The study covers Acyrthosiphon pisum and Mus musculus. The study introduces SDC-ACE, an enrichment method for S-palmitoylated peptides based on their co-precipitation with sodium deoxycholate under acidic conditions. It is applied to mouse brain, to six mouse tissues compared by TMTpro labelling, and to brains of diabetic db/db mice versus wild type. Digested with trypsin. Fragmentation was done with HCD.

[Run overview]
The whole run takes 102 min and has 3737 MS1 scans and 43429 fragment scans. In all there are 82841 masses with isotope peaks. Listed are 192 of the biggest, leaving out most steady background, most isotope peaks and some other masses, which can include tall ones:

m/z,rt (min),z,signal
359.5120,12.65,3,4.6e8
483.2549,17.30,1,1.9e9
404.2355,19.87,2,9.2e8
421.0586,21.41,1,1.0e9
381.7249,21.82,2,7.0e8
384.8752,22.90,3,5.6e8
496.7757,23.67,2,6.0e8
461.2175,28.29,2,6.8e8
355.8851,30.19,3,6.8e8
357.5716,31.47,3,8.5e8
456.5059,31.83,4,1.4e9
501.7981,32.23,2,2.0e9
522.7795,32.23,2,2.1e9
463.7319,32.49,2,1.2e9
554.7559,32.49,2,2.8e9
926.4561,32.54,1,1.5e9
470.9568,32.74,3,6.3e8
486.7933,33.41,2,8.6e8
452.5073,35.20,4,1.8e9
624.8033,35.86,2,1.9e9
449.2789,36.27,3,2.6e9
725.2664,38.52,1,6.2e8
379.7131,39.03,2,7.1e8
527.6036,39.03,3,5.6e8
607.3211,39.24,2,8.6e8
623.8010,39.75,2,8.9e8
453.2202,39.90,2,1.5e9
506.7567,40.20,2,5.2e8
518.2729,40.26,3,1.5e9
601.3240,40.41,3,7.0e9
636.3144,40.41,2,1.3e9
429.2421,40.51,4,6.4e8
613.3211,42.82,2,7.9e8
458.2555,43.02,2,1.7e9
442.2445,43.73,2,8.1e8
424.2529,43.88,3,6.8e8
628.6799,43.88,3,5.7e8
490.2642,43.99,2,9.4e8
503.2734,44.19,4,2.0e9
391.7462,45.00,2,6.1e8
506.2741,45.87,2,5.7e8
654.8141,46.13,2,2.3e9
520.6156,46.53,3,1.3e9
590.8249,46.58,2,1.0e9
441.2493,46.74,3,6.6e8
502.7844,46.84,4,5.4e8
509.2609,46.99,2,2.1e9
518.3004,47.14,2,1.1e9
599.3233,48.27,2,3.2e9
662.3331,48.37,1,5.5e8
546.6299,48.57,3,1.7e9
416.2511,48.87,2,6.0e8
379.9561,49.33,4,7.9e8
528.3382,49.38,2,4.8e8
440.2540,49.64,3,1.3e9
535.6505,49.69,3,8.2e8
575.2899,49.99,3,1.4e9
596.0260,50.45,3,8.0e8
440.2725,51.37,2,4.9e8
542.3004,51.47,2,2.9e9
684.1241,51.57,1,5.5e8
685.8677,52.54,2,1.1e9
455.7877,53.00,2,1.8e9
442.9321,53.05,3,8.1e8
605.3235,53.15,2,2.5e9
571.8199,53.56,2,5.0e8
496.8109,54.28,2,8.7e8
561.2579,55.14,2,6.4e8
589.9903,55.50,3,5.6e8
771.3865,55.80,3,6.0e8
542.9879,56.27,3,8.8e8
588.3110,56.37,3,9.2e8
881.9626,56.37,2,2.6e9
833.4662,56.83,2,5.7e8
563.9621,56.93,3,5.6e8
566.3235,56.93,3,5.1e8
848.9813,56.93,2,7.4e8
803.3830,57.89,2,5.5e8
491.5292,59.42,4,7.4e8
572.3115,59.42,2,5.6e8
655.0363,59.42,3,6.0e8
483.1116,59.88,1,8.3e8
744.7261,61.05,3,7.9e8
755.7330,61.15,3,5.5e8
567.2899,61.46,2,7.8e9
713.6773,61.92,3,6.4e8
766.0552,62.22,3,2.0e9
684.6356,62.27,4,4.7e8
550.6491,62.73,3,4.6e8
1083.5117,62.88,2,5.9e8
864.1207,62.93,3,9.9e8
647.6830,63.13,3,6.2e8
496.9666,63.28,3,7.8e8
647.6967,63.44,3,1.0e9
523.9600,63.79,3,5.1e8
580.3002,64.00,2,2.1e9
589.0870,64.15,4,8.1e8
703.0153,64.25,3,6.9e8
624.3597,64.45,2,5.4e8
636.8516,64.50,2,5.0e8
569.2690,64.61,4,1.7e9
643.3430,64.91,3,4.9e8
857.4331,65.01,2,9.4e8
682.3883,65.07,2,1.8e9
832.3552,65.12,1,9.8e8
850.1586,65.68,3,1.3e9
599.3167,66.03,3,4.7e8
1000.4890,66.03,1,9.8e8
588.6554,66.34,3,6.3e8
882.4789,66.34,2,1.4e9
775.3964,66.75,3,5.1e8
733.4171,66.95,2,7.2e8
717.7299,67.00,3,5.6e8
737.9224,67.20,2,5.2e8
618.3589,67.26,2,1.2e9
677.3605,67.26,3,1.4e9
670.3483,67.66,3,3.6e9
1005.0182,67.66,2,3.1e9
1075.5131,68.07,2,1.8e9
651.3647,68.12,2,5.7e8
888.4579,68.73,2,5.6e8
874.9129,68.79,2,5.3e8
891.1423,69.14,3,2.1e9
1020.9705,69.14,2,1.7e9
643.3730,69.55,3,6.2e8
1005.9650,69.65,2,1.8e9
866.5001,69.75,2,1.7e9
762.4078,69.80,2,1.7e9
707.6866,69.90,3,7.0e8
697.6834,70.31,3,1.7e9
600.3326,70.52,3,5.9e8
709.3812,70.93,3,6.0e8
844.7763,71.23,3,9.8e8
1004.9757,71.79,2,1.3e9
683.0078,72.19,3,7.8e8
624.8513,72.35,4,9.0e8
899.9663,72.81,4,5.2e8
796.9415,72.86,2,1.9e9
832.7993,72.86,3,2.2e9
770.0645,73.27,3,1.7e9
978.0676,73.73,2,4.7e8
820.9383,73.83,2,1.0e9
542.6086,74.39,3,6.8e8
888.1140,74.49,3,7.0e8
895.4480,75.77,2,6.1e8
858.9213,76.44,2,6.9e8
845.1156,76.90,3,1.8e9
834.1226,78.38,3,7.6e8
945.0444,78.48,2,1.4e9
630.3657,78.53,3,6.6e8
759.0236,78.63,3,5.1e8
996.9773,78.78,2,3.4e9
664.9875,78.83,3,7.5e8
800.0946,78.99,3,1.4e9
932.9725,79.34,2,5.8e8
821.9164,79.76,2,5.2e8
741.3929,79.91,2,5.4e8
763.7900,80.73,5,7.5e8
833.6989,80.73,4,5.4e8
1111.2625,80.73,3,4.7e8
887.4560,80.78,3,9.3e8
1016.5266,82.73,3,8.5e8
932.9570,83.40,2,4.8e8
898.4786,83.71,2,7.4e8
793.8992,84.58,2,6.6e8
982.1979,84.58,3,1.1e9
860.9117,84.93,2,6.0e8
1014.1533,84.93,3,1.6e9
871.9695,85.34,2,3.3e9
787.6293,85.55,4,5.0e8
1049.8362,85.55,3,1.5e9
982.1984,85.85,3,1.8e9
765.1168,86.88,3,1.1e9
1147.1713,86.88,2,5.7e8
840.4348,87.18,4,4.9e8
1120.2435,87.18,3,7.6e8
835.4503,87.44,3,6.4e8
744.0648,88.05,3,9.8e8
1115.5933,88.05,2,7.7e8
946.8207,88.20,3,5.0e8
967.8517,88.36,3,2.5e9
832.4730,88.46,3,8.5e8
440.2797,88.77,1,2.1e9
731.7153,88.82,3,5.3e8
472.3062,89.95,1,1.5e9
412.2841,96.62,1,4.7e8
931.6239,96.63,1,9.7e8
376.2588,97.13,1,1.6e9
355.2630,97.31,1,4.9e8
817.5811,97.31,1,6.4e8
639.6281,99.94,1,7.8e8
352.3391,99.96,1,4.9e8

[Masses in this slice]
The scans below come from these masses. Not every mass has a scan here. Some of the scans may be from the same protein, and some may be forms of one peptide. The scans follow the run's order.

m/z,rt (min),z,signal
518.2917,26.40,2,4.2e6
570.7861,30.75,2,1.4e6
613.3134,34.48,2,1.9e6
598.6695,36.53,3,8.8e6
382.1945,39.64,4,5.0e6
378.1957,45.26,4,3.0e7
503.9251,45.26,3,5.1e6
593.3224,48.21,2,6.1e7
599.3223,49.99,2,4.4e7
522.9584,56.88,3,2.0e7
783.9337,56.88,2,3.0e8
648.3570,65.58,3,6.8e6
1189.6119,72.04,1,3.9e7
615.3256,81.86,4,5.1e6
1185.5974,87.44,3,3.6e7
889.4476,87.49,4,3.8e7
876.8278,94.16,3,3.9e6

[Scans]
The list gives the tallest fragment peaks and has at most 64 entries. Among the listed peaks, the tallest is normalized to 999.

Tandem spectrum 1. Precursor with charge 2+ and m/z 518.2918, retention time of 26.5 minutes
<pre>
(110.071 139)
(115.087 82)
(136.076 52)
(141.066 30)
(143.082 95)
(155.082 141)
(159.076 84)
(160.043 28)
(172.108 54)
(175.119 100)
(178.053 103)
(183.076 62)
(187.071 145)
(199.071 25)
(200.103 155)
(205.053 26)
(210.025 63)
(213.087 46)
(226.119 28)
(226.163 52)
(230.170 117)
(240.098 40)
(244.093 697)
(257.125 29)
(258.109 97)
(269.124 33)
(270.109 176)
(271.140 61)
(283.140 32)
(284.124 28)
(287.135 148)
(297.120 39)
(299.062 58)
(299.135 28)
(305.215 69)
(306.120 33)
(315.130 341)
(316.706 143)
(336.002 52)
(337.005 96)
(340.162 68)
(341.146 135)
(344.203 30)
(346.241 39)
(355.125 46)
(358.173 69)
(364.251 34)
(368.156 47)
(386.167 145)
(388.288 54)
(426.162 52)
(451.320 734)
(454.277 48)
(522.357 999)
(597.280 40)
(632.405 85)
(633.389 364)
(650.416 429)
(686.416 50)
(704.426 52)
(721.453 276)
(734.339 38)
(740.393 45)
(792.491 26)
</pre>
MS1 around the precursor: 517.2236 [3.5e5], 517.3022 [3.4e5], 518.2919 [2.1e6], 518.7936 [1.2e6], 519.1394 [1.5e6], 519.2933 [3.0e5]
Interpretation: [Acetyl]-NSAAGAAK[TMTpro], 65%
Marked peaks: y2 = 522.357, y1 = 451.320, b2 = 244.093, y4 = 650.416, y4-NH3 = 633.389, b3 = 315.130, y5 = 721.453, AAG internal = 200.103, a3 = 287.135, b4 = 386.167, AA internal = 143.082, y4-H2O = 632.405, SA internal = 159.076, AA-CO internal = 115.087, tag ion = 305.215, a4 = 358.173, AAGA internal = 271.140, b5-NH3 = 426.162, y5-NH3 = 704.426, b4-H2O = 368.156, b3-H2O = 297.120, SA-H2O internal = 141.066, y6 = 792.491

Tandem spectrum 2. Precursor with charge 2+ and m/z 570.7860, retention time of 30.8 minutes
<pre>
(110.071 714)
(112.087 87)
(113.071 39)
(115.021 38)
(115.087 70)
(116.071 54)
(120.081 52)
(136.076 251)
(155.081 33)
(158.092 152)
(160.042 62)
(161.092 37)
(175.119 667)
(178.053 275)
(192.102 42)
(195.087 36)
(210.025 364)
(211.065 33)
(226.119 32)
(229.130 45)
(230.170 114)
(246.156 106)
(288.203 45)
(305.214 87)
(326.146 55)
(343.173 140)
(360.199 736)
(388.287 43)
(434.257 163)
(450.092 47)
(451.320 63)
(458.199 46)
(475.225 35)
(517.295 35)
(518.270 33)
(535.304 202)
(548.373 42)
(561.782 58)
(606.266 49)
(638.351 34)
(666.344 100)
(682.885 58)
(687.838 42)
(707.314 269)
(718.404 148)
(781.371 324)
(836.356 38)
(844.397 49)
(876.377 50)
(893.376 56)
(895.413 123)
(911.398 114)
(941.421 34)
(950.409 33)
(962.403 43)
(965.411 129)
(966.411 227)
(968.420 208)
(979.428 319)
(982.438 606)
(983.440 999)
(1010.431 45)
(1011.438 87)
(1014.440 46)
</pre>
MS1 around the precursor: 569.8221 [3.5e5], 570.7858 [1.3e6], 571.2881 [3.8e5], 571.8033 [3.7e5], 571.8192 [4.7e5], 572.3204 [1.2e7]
Interpretation: [TMTpro]-ETMDNAR, 99%
Marked peaks: y3 = 360.199, y1 = 175.119, b4 = 781.371, y6 = 707.314, b2 = 535.304, b1 = 434.257, y1-NH3 = 158.092, y3-NH3 = 343.173, b5 = 895.413, y2 = 246.156, b3 = 666.344, immonium R-NH3 = 112.087, tag ion = 305.214, prec-H2O(2+) = 561.782, y5 = 606.266, y4-NH3 = 458.199, y2-NH3 = 229.130, y4 = 475.225, b2-H2O = 517.295, a3 = 638.351

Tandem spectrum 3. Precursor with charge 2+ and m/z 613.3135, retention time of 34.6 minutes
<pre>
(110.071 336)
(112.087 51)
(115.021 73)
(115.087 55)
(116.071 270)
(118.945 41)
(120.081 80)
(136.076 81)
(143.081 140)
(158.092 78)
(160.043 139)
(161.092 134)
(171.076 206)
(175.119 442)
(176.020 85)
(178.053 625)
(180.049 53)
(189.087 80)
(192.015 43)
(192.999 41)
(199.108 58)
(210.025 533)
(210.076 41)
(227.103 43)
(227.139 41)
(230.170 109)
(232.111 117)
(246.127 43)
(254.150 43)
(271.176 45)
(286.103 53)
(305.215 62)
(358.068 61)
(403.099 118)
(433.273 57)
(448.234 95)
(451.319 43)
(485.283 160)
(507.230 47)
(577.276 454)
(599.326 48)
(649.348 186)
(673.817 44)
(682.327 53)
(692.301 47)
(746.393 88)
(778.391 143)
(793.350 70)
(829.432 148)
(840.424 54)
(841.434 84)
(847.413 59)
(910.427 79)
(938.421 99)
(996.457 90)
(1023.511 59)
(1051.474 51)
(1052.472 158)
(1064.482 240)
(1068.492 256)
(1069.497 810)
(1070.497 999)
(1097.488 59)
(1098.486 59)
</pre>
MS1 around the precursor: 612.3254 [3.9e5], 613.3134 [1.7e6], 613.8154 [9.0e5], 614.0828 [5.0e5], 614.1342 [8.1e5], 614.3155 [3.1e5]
Interpretation: [TMTpro]-QTDEC[Carbamidomethyl]IR, 99%
Marked peaks: y4 = 577.276, y1 = 175.119, b3 = 649.348, b4 = 778.391, b5 = 938.421, y3 = 448.234, a5 = 910.427, y1-NH3 = 158.092, y6 = 793.350, tag ion = 305.215, b1 = 433.273, immonium R-NH3 = 112.087, y5 = 692.301, y2-NH3 = 271.176

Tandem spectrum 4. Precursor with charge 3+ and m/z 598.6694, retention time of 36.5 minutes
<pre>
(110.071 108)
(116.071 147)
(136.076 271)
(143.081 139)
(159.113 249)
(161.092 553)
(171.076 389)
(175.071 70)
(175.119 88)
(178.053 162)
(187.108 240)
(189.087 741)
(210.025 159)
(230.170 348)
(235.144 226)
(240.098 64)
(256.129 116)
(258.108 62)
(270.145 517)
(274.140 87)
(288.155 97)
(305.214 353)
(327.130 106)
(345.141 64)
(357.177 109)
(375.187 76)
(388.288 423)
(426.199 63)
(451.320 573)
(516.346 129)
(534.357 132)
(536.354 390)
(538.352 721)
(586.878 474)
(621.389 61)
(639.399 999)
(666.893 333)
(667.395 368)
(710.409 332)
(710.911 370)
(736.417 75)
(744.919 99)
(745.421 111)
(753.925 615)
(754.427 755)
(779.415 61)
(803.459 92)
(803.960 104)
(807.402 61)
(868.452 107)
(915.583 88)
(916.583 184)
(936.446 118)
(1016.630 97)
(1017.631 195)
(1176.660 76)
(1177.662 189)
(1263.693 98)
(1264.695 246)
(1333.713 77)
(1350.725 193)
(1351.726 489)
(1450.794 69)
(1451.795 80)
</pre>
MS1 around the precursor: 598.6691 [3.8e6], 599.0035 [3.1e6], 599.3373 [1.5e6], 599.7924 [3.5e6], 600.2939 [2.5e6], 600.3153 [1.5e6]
Interpretation: TSVSSC[Carbamidomethyl]TK[TMTpro]TSK[TMTpro], 99%
Marked peaks: y3 = 639.399, y8(2+) 13C = 754.427, b2 = 189.087, y2 = 538.352, y8(2+) = 753.925, y1 = 451.320, a2 = 161.092, b3-H2O = 270.145, y5(2+) = 586.878, y4(2+) = 536.354, b2-H2O = 171.076, y7(2+) 13C = 710.911, y6(2+) 13C = 667.395, tag ion = 305.214, y6(2+) = 666.893, y7(2+) = 710.409, SV-CO internal = 159.113, SV internal = 187.108, TK[TMTpro] internal = 534.357, TK[TMTpro]-H2O internal = 516.346, SVS-H2O internal = 256.129, y8-H2O(2+) 13C = 745.421, b4-H2O = 357.177, y9(2+) 13C = 803.960, y8-H2O(2+) = 744.919, b3 = 288.155, y9(2+) = 803.459, SVS internal = 274.140, b4 = 375.187, SS internal = 175.071, y3-H2O = 621.389

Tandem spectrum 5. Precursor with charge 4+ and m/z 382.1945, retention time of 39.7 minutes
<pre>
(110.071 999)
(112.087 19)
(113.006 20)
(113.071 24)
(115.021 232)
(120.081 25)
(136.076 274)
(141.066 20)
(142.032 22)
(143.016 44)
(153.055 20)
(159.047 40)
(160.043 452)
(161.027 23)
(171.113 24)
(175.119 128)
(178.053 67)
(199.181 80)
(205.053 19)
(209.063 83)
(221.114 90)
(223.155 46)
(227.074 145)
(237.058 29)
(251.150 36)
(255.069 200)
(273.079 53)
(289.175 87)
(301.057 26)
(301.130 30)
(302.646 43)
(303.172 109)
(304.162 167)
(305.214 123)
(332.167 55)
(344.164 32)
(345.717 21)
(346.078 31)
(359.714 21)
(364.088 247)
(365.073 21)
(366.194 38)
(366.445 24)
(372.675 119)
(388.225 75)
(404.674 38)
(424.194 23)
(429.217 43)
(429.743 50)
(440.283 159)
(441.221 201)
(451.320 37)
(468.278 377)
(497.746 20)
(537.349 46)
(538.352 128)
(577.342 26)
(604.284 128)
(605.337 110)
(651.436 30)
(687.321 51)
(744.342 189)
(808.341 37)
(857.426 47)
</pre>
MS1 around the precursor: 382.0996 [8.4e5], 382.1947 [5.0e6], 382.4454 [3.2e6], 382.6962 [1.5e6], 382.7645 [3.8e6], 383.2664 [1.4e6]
Interpretation: [TMTpro]-YHLGM[Oxidation]YHER, 99%
Marked peaks: immonium H = 110.071, b1 = 468.278, immonium Y = 136.076, y3 = 441.221, y6-CH4SO = 744.342, y2 = 304.162, a1 = 440.283, y1 = 175.119, y4 = 604.284, tag ion = 305.214, y6-CH4SO(2+) = 372.675, b2 = 605.337, b2(2+) = 303.172, y3(2+) = 221.114, b4(2+) = 388.225, y5-CH4SO = 687.321, y7-CH4SO = 857.426, HL-CO internal = 223.155, y4(2+) = 302.646, y6(2+) = 404.674, prec-CH4SO(4+) = 366.194, y6 = 808.341, HL internal = 251.150, YH internal = 301.130, a2 = 577.342, prec-CH4SO(4+) 13C = 366.445, LG internal = 171.113, y3-NH3 = 424.194, b3(2+) = 359.714, immonium R-NH3 = 112.087

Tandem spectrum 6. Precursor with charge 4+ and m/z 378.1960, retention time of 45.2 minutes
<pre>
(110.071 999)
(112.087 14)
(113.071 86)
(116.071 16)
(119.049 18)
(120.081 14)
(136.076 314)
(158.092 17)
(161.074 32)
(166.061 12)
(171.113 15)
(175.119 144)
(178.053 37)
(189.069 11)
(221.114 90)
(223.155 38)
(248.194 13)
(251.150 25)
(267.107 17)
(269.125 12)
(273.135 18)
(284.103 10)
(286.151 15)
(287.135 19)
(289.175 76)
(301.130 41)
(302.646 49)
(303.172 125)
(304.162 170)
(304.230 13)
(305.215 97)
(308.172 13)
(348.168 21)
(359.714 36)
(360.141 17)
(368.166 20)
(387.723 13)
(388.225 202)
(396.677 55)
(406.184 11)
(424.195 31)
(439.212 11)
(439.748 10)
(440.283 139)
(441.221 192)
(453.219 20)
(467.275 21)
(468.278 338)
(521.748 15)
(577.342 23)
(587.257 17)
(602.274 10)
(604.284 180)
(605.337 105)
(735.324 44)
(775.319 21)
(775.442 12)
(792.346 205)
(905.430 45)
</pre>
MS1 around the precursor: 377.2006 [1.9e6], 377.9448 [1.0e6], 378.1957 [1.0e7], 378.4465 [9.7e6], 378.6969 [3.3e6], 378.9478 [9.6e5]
Compared with scan 5, this peptide measures about 15.99 Da lighter. Recurring here: scan 5's b3(2+), b4(2+), y1, y2, y3, y3(2+), y4 and y4(2+). Shifted by that mass, divided by the ion's charge: scan 5's y6 to 792.346, y6(2+) to 396.677.
Interpretation: [TMTpro]-YHLGMYHER, 99%
Marked peaks: immonium H = 110.071, b1 = 468.278, immonium Y = 136.076, y6 = 792.346, b4(2+) = 388.225, y3 = 441.221, y4 = 604.284, y2 = 304.162, y1 = 175.119, a1 = 440.283, b2(2+) = 303.172, b2 = 605.337, tag ion = 305.215, y3(2+) = 221.114, y6(2+) = 396.677, y4(2+) = 302.646, y7 = 905.430, y5 = 735.324, YH internal = 301.130, HL-CO internal = 223.155, b3(2+) = 359.714, GM-CO internal = 161.074, y3-NH3 = 424.195, HL internal = 251.150, a2 = 577.342, y8(3+) = 348.168, y6-NH3 = 775.319, y7(2+) = 453.219, y5(2+) = 368.166, y2-NH3 = 287.135, YH-CO internal = 273.135, HE internal = 267.107, y4-NH3 = 587.257, y1-NH3 = 158.092, y8(2+) = 521.748, LG internal = 171.113, y2-H2O = 286.151, immonium R-NH3 = 112.087, HLG internal = 308.172, b4 = 775.442, HLGM internal = 439.212, GM internal = 189.069

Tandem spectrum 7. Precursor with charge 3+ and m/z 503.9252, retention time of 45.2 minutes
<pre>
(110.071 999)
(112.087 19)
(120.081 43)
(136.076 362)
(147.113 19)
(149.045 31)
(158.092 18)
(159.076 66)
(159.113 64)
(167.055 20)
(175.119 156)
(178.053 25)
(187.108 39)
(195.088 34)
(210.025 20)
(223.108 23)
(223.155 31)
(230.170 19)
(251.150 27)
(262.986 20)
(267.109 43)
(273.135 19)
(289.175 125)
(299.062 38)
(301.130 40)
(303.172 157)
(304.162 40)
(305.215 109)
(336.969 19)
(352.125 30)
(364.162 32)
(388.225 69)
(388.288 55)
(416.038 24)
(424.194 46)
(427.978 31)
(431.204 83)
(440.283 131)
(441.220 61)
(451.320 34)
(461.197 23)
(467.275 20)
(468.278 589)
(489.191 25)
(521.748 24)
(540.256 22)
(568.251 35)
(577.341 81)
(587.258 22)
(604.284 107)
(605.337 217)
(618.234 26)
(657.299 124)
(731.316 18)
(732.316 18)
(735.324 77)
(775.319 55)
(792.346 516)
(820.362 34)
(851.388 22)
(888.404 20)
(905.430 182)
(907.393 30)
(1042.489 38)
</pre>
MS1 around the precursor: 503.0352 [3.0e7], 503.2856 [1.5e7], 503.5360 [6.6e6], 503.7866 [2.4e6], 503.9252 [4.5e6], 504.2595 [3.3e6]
The same neutral mass as scan 6, at another charge and at about the same time. Recurring here: scan 6's y1, y2, y3, y4, y5, y6, y7 and y8(2+).
Interpretation: [TMTpro]-YHLGMYHER, 99%
Marked peaks: immonium H = 110.071, b1 = 468.278, y6 = 792.346, immonium Y = 136.076, b2 = 605.337, y7 = 905.430, b2(2+) = 303.172, y1 = 175.119, a1 = 440.283, tag ion = 305.215, y4 = 604.284, a2 = 577.341, y5 = 735.324, b4(2+) = 388.225, y3 = 441.220, y6-NH3 = 775.319, y3-NH3 = 424.194, HE internal = 267.109, YH internal = 301.130, y2 = 304.162, y8 = 1042.489, HL-CO internal = 223.155, HL internal = 251.150, GMYH internal = 489.191, y8(2+) = 521.748, y4-NH3 = 587.258, y7-NH3 = 888.404, YH-CO internal = 273.135, immonium R-NH3 = 112.087, y1-NH3 = 158.092

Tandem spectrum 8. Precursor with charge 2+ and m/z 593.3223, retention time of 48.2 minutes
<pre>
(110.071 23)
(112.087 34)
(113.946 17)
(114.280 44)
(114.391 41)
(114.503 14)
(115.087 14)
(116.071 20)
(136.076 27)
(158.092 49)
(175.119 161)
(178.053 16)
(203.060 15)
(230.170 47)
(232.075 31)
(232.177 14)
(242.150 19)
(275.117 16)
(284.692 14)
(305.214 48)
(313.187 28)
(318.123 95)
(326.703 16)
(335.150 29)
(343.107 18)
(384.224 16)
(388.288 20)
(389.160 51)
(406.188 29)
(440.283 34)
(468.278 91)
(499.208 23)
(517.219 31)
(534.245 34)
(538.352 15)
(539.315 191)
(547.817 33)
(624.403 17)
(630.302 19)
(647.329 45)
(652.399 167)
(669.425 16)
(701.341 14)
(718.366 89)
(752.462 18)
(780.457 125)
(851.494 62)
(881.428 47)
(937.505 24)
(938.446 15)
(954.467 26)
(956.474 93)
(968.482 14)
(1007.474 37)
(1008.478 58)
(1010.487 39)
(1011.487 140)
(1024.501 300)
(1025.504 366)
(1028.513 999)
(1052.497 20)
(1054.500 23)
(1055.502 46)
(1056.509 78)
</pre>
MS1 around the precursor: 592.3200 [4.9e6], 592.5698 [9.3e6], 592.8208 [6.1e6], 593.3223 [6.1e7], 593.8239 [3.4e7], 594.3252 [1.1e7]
Interpretation: [TMTpro]-YALQAC[Carbamidomethyl]R, 99%
Marked peaks: b2 = 539.315, b3 = 652.399, y1 = 175.119, b4 = 780.457, y2-NH3 = 318.123, b1 = 468.278, y6 = 718.366, b5 = 851.494, y3-NH3 = 389.160, y1-NH3 = 158.092, tag ion = 305.214, y5 = 647.329, y4 = 534.245, a1 = 440.283, immonium R-NH3 = 112.087, y4-NH3 = 517.219, y2 = 335.150, y3 = 406.188, ALQ internal = 313.187, immonium Y = 136.076, y5-NH3 = 630.302, a4 = 752.462, a3 = 624.403, ALQA internal = 384.224, y6-NH3 = 701.341

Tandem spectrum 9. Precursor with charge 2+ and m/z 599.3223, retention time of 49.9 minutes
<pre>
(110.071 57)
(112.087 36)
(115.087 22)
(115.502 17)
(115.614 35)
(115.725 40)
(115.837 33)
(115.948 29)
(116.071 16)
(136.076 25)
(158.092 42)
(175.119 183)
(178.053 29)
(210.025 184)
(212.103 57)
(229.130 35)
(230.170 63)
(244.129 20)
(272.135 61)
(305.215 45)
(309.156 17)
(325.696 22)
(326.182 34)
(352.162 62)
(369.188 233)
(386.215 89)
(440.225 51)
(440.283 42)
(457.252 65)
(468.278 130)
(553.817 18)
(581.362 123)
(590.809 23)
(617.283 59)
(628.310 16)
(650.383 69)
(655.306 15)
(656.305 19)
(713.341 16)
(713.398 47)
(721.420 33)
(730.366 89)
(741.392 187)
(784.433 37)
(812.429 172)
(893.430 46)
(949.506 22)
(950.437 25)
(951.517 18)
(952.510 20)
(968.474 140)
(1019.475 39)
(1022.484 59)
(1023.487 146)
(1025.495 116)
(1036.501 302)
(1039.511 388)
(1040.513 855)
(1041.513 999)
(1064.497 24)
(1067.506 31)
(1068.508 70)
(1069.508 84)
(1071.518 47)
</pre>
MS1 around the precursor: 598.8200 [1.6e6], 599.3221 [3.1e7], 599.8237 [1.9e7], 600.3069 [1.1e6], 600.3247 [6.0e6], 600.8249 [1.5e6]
Interpretation: [TMTpro]-YLC[Carbamidomethyl]APNR, 98%
Marked peaks: y3-NH3 = 369.188, b3 = 741.392, y1 = 175.119, b4 = 812.429, b1 = 468.278, b2 = 581.362, y6 = 730.366, y3 = 386.215, y4 = 457.252, y2-NH3 = 272.135, y5 = 617.283, y4-NH3 = 440.225, a3 = 713.398, tag ion = 305.215, a1 = 440.283, y1-NH3 = 158.092, a4 = 784.433, immonium R-NH3 = 112.087, y4(2+) = 229.130, immonium Y = 136.076, prec-NH3(2+) = 590.809, y6-NH3 = 713.341

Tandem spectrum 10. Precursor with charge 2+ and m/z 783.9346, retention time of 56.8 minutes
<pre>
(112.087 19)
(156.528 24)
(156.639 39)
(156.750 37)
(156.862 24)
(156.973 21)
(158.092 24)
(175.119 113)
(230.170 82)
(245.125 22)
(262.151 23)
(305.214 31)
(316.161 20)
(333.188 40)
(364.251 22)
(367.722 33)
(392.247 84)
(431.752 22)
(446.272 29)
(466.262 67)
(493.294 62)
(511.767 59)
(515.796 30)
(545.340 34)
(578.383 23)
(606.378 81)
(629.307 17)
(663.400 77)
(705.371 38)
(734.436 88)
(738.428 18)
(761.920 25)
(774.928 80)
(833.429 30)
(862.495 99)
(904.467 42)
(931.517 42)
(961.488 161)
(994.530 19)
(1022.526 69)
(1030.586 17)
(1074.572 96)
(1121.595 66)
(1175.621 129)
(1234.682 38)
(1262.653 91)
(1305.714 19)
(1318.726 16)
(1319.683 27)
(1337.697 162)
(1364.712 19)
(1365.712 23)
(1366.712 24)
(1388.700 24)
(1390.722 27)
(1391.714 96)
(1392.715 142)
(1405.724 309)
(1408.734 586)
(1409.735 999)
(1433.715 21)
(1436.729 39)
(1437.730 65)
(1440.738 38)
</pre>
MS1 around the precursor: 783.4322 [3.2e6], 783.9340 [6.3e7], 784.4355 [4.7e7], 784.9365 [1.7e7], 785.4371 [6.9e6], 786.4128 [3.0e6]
Interpretation: [TMTpro]-STLGAQC[Carbamidomethyl]VIASR, 99%
Marked peaks: y9 = 961.488, y11 = 1175.621, y1 = 175.119, b6 = 862.495, y10 = 1074.572, b5 = 734.436, b1 = 392.247, b3 = 606.378, prec-H2O(2+) = 774.928, b4 = 663.400, b7 = 1022.526, b8 = 1121.595, b2 = 493.294, y8 = 904.467, y3 = 333.188, y6 = 705.371, b9 = 1234.682, y5 = 545.340, tag ion = 305.214, y7 = 833.429, y4 = 446.272, y1-NH3 = 158.092, a3 = 578.383, y2 = 262.151, y2-NH3 = 245.125, a1 = 364.251, y3-NH3 = 316.161, immonium R-NH3 = 112.087, a7 = 994.530, b10 = 1305.714

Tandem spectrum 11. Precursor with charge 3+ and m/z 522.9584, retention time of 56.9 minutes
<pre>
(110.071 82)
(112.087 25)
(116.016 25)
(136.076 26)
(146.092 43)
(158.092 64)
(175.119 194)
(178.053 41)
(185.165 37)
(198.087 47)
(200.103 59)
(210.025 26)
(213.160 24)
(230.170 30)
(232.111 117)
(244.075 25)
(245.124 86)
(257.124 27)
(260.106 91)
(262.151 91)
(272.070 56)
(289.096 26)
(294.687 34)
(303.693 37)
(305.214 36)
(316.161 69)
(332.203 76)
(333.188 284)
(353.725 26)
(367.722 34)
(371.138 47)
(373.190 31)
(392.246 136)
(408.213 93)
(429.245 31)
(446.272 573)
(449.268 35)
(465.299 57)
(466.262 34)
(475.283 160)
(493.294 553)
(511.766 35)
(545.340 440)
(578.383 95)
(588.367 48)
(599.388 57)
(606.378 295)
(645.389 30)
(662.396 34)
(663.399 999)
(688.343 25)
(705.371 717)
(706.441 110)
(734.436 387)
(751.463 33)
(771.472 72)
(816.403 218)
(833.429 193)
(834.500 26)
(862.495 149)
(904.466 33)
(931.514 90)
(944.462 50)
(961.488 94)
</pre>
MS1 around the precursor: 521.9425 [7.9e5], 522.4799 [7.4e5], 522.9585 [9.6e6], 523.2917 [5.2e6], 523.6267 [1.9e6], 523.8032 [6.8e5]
The same neutral mass as scan 10, at another charge and at about the same time. The peaks in common include scan 10's y2, y3, y4, y5, y6, y7, y8 and y9.
Interpretation: [TMTpro]-STLGAQC[Carbamidomethyl]VIASR, 99%
Marked peaks: b4 = 663.399, y6 = 705.371, y4 = 446.272, b2 = 493.294, y5 = 545.340, b5 = 734.436, b3 = 606.378, y3 = 333.188, y7-NH3 = 816.403, y1 = 175.119, y7 = 833.429, b2-H2O = 475.283, b6 = 862.495, b1 = 392.246, C[Carbamidomethyl]V-CO internal = 232.111, a5 = 706.441, a3 = 578.383, y9 = 961.488, y7-H2O(2+) = 408.213, y2 = 262.151, C[Carbamidomethyl]V internal = 260.106, y2-NH3 = 245.124, y3-NH3 = 316.161, y1-NH3 = 158.092, AQ internal = 200.103, a2 = 465.299, y9-NH3 = 944.462, b3-H2O = 588.367, VI-CO internal = 185.165, tag ion = 305.214, y8 = 904.466, y4-NH3 = 429.245, C[Carbamidomethyl]VI internal = 373.190, b4-H2O = 645.389, GAQ internal = 257.124, QC[Carbamidomethyl] internal = 289.096, a6 = 834.500, y6-NH3 = 688.343, immonium R-NH3 = 112.087, VI internal = 213.160

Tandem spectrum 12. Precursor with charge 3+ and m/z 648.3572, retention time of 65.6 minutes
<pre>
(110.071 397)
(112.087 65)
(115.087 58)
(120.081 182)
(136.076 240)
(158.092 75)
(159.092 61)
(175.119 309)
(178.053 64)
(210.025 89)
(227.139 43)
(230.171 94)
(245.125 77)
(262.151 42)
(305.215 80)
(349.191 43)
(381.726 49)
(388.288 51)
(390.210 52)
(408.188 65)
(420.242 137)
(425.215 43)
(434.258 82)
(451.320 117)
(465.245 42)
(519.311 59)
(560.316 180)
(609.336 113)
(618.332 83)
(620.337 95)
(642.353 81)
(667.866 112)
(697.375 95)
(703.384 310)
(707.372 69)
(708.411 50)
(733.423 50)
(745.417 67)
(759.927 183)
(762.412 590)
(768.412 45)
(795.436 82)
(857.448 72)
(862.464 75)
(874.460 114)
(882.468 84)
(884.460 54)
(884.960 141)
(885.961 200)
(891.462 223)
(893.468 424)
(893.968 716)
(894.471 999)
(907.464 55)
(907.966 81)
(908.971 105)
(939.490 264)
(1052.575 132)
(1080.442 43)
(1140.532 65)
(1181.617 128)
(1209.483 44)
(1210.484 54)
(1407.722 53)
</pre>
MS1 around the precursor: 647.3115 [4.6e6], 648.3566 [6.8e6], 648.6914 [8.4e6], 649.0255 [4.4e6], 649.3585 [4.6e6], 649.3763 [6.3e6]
Interpretation: [TMTpro]-DVSRELGSSVALYSR, 99%
Marked peaks: y14(2+) = 762.412, b11(2+) = 703.384, y1 = 175.119, y9 = 939.490, immonium Y = 136.076, b12(2+) = 759.927, b1 = 420.242, y10 = 1052.575, y11 = 1181.617, b5-NH3 = 874.460, y5 = 609.336, b10(2+) = 667.866, y8 = 882.468, b9(2+) = 618.332, y7 = 795.436, prec-H2O(3+) = 642.353, tag ion = 305.215, y2-NH3 = 245.125, y1-NH3 = 158.092, b4-NH3 = 745.417, immonium R-NH3 = 112.087, y3-NH3 = 408.188, b2 = 519.311, y13-NH3 = 1407.722, y6 = 708.411, b4(2+) = 381.726, y3 = 425.215, y2 = 262.151

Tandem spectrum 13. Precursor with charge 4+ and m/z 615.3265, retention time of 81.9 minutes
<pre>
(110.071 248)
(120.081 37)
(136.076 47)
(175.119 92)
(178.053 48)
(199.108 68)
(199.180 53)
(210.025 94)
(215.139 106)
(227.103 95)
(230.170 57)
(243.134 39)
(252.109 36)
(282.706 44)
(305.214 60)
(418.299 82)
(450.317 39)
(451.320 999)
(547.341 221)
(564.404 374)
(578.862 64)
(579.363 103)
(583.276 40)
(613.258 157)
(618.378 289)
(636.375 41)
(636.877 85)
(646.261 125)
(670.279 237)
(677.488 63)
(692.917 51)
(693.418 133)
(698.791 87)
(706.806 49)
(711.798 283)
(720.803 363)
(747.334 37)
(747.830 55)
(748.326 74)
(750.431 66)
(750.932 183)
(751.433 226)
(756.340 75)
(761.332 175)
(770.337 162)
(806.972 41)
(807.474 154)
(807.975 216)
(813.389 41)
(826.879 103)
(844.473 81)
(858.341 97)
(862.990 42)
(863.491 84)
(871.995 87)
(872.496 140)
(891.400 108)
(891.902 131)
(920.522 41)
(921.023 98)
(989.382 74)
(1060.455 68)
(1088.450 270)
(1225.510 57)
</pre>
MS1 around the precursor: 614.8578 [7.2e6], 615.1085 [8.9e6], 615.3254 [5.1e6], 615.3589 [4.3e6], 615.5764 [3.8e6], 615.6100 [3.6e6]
Interpretation: C[Carbamidomethyl]DVRDPDMVHNTVLELIK[TMTpro], 99%
Marked peaks: y1 = 451.320, y2 = 564.404, b12(2+) = 720.803, b12-H2O(2+) = 711.798, b9 = 1088.450, immonium H = 110.071, b11(2+) = 670.279, b13-H2O(2+) = 761.332, b13(2+) = 770.337, b10(2+) = 613.258, b15(2+) 13C = 891.902, b5 = 646.261, b15(2+) = 891.400, LE-CO internal = 215.139, b14(2+) = 826.879, b7 = 858.341, b8 = 989.382, a9 = 1060.455, y3 = 677.488, tag ion = 305.214, b10 = 1225.510, y2(2+) = 282.706, LE internal = 243.134, HN internal = 252.109

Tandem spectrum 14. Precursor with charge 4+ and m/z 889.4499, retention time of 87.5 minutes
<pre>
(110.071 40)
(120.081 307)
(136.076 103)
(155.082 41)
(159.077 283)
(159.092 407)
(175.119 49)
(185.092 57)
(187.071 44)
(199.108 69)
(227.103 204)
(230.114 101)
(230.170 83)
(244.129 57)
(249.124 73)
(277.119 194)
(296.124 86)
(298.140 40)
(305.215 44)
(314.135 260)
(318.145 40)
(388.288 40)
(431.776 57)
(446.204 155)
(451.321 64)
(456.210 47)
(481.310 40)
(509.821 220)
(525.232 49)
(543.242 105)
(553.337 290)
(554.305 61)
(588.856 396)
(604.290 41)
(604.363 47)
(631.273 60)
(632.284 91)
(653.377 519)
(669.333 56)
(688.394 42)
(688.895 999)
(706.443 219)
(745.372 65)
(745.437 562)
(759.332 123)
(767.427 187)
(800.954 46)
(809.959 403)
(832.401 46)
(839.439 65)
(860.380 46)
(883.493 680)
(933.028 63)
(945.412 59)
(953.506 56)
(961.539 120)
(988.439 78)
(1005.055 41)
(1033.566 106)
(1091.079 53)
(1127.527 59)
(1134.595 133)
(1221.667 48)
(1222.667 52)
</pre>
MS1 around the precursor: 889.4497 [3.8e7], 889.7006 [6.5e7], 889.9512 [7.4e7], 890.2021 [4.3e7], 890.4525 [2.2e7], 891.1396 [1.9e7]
Interpretation: SAAPESPGYQWLSDGSGVFEIAEASGVRPGTK[TMTpro], 99%
Marked peaks: y11(2+) = 688.895, y14(2+) = 883.493, y12(2+) = 745.437, y10(2+) = 653.377, immonium W = 159.092, y13(2+) = 809.959, y9(2+) = 588.856, immonium F = 120.081, y8(2+) = 553.337, b2 = 159.077, PES internal = 314.135, y7(2+) = 509.821, y4 = 706.443, PE internal = 227.103, FE internal = 277.119, PGYQ internal = 446.204, y20(2+) = 1134.595, y16(2+) = 961.539, y18(2+) = 1033.566, b6 = 543.242, immonium Y = 136.076, b3 = 230.114, PGYQW internal = 632.284, PES-H2O internal = 296.124, b10 = 988.439, FE-CO internal = 249.124, PE-CO internal = 199.108, PGYQWL internal = 745.372, y1 = 451.321, y15(2+) = 933.028, PESPGY internal = 631.273, y5(2+) = 431.776, SP internal = 185.092, SGV internal = 244.129, y19(2+) = 1091.079, b6-H2O = 525.232, b5 = 456.210, y13-H2O(2+) = 800.954, b9 = 860.380, tag ion = 305.215, PG internal = 155.082, y17(2+) = 1005.055, PGY internal = 318.145, y6(2+) = 481.310, APE internal = 298.140

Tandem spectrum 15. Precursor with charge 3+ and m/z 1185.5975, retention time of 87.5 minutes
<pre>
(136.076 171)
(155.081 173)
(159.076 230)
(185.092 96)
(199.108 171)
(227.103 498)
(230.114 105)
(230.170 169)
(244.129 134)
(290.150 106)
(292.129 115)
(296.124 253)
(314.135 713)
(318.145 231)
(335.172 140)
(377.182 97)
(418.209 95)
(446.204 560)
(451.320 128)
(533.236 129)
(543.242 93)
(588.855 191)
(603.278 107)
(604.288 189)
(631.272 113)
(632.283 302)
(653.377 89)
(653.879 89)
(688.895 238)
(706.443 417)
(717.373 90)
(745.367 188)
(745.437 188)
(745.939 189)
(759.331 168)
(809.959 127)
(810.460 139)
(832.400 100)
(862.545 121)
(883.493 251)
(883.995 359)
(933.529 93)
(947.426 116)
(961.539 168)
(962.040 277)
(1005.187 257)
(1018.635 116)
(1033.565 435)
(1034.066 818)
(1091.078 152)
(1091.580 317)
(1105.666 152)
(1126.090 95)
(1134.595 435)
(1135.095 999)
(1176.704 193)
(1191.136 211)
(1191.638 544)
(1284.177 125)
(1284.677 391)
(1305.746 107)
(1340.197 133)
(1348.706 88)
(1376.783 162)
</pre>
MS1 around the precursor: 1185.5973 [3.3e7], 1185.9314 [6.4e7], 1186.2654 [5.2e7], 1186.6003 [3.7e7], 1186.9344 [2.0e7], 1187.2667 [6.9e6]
The same neutral mass as scan 14, in a different charge state and at about the same time. The peaks in common include scan 14's y11(2+), y12(2+), y13(2+), y14(2+), y16(2+), y18(2+), y19(2+) and y20(2+).
Interpretation: SAAPESPGYQWLSDGSGVFEIAEASGVRPGTK[TMTpro], 99%
Marked peaks: y20(2+) 13C = 1135.095, y18(2+) 13C = 1034.066, PES internal = 314.135, PGYQ internal = 446.204, y21(2+) 13C = 1191.638, y18(2+) = 1033.565, y20(2+) = 1134.595, y4 = 706.443, y14(2+) 13C = 883.995, y19(2+) 13C = 1091.580, PGYQW internal = 632.283, y16(2+) 13C = 962.040, PES-H2O internal = 296.124, y14(2+) = 883.493, y11(2+) = 688.895, PGY internal = 318.145, b2 = 159.076, y21(2+) = 1191.136, y9 = 1176.704, y9(2+) = 588.855, y12(2+) 13C = 745.939, y12(2+) = 745.437, PGYQWL internal = 745.367, immonium Y = 136.076, y16(2+) = 961.539, y11 = 1376.783, y19(2+) = 1091.078, y8 = 1105.666, y13(2+) 13C = 810.460, SGV internal = 244.129, y1 = 451.320, y13(2+) = 809.959, y22(2+) = 1284.177, y5 = 862.545, y7 = 1018.635, PESPGY internal = 631.272, y10 = 1305.746, b3 = 230.114, y20-NH3(2+) = 1126.090, b6 = 543.242, y10(2+) 13C = 653.879, y10(2+) = 653.377

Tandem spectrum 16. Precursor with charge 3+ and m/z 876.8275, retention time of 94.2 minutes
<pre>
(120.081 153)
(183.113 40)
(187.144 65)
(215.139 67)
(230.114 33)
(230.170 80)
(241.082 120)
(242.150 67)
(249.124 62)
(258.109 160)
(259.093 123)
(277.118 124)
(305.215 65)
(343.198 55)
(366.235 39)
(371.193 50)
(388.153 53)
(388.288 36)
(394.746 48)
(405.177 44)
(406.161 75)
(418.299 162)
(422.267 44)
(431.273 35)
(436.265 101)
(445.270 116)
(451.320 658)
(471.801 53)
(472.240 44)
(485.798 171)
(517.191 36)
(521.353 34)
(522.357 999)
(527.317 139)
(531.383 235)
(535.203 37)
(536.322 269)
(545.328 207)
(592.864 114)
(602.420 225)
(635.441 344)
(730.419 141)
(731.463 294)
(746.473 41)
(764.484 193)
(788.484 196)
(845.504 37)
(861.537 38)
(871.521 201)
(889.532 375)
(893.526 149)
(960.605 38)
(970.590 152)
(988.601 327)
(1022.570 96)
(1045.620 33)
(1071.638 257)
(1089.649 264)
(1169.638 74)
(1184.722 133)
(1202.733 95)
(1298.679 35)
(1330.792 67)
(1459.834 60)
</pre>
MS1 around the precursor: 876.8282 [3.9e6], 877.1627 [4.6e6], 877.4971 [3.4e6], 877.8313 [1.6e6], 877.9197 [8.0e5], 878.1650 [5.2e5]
Interpretation: [TMTpro]-LIAEGTVTLQEFEEEIAK[TMTpro], 99%
Marked peaks: y2 = 522.357, y1 = 451.320, b6 = 889.532, y3 = 635.441, b7 = 988.601, b4 = 731.463, b8 = 1089.649, b8-H2O = 1071.638, b2 = 531.383, b3 = 602.420, b6-H2O = 871.521, b5 = 788.484, y4 = 764.484, b1 = 418.299, QE internal = 258.109, immonium F = 120.081, b7-H2O = 970.590, y5 = 893.526, b9-H2O = 1184.722, EF internal = 277.118, EE internal = 259.093, EE-H2O internal = 241.082, y6 = 1022.570, b9 = 1202.733, EFE internal = 406.161, y7 = 1169.638, b10 = 1330.792, LQ internal = 242.150, TL internal = 215.139, tag ion = 305.215, TL-CO internal = 187.144, EF-CO internal = 249.124, b11 = 1459.834, TLQ internal = 343.198, EFE-H2O internal = 388.153, LQE internal = 371.193, TLQE internal = 472.240, QEF internal = 405.177, y4-H2O = 746.473, a6 = 861.537, a7 = 960.605, EFEE internal = 535.203, y8 = 1298.679, QE-CO internal = 230.114

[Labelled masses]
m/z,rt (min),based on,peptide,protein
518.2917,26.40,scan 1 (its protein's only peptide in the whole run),[Acetyl]-NSAAGAAK[TMTpro] (uncertain),"Arih2os, if the peptide is right (rests on one peptide)"
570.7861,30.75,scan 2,[TMTpro]-ETMDNAR,Mrc1
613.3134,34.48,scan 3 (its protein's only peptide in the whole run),[TMTpro]-QTDEC[Carbamidomethyl]IR,Arhgef6 (rests on one peptide)
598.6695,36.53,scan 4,TSVSSC[Carbamidomethyl]TK[TMTpro]TSK[TMTpro],Ogdhl
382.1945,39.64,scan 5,[TMTpro]-YHLGM[Oxidation]YHER,Ogdhl
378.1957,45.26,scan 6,[TMTpro]-YHLGMYHER,Ogdhl
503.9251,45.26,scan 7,[TMTpro]-YHLGMYHER,Ogdhl
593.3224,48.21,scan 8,[TMTpro]-YALQAC[Carbamidomethyl]R,Mrc1
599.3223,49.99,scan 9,[TMTpro]-YLC[Carbamidomethyl]APNR,Trap1
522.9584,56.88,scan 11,[TMTpro]-STLGAQC[Carbamidomethyl]VIASR,Decr1
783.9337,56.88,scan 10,[TMTpro]-STLGAQC[Carbamidomethyl]VIASR,Decr1
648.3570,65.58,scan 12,[TMTpro]-DVSRELGSSVALYSR,Trap1
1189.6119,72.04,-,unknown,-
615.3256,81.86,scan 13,C[Carbamidomethyl]DVRDPDMVHNTVLELIK[TMTpro],Decr1
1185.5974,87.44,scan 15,SAAPESPGYQWLSDGSGVFEIAEASGVRPGTK[TMTpro],Trap1
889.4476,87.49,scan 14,SAAPESPGYQWLSDGSGVFEIAEASGVRPGTK[TMTpro],Trap1
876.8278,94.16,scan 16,[TMTpro]-LIAEGTVTLQEFEEEIAK[TMTpro],Ogdhl

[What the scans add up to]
- Scans 2 and 8: 2 peptides of Macrophage mannose receptor 1 (Mrc1, Q61830). These scans cover residues 386-392 and 819-825 of its 1456 residues.
- Scans 4, 5, 6, 7 and 16: 3 peptides of 2-oxoglutarate dehydrogenase-like, mitochondrial (Ogdhl, E9Q7L0). These scans cover residues 99-109, 355-363 and 550-567 of its 1029 residues.
- Scans 9, 12, 14 and 15: 3 peptides of Heat shock protein 75 kDa, mitochondrial (Trap1, Q9CQN1). These scans cover residues 223-254, 356-370 and 501-507 of its 706 residues.
- Scans 10, 11 and 13: 2 peptides of 2,4-dienoyl-CoA reductase [(3E)-enoyl-CoA-producing], mitochondrial (Decr1, Q9CQ62). These scans cover residues 80-91 and 116-133 of its 335 residues.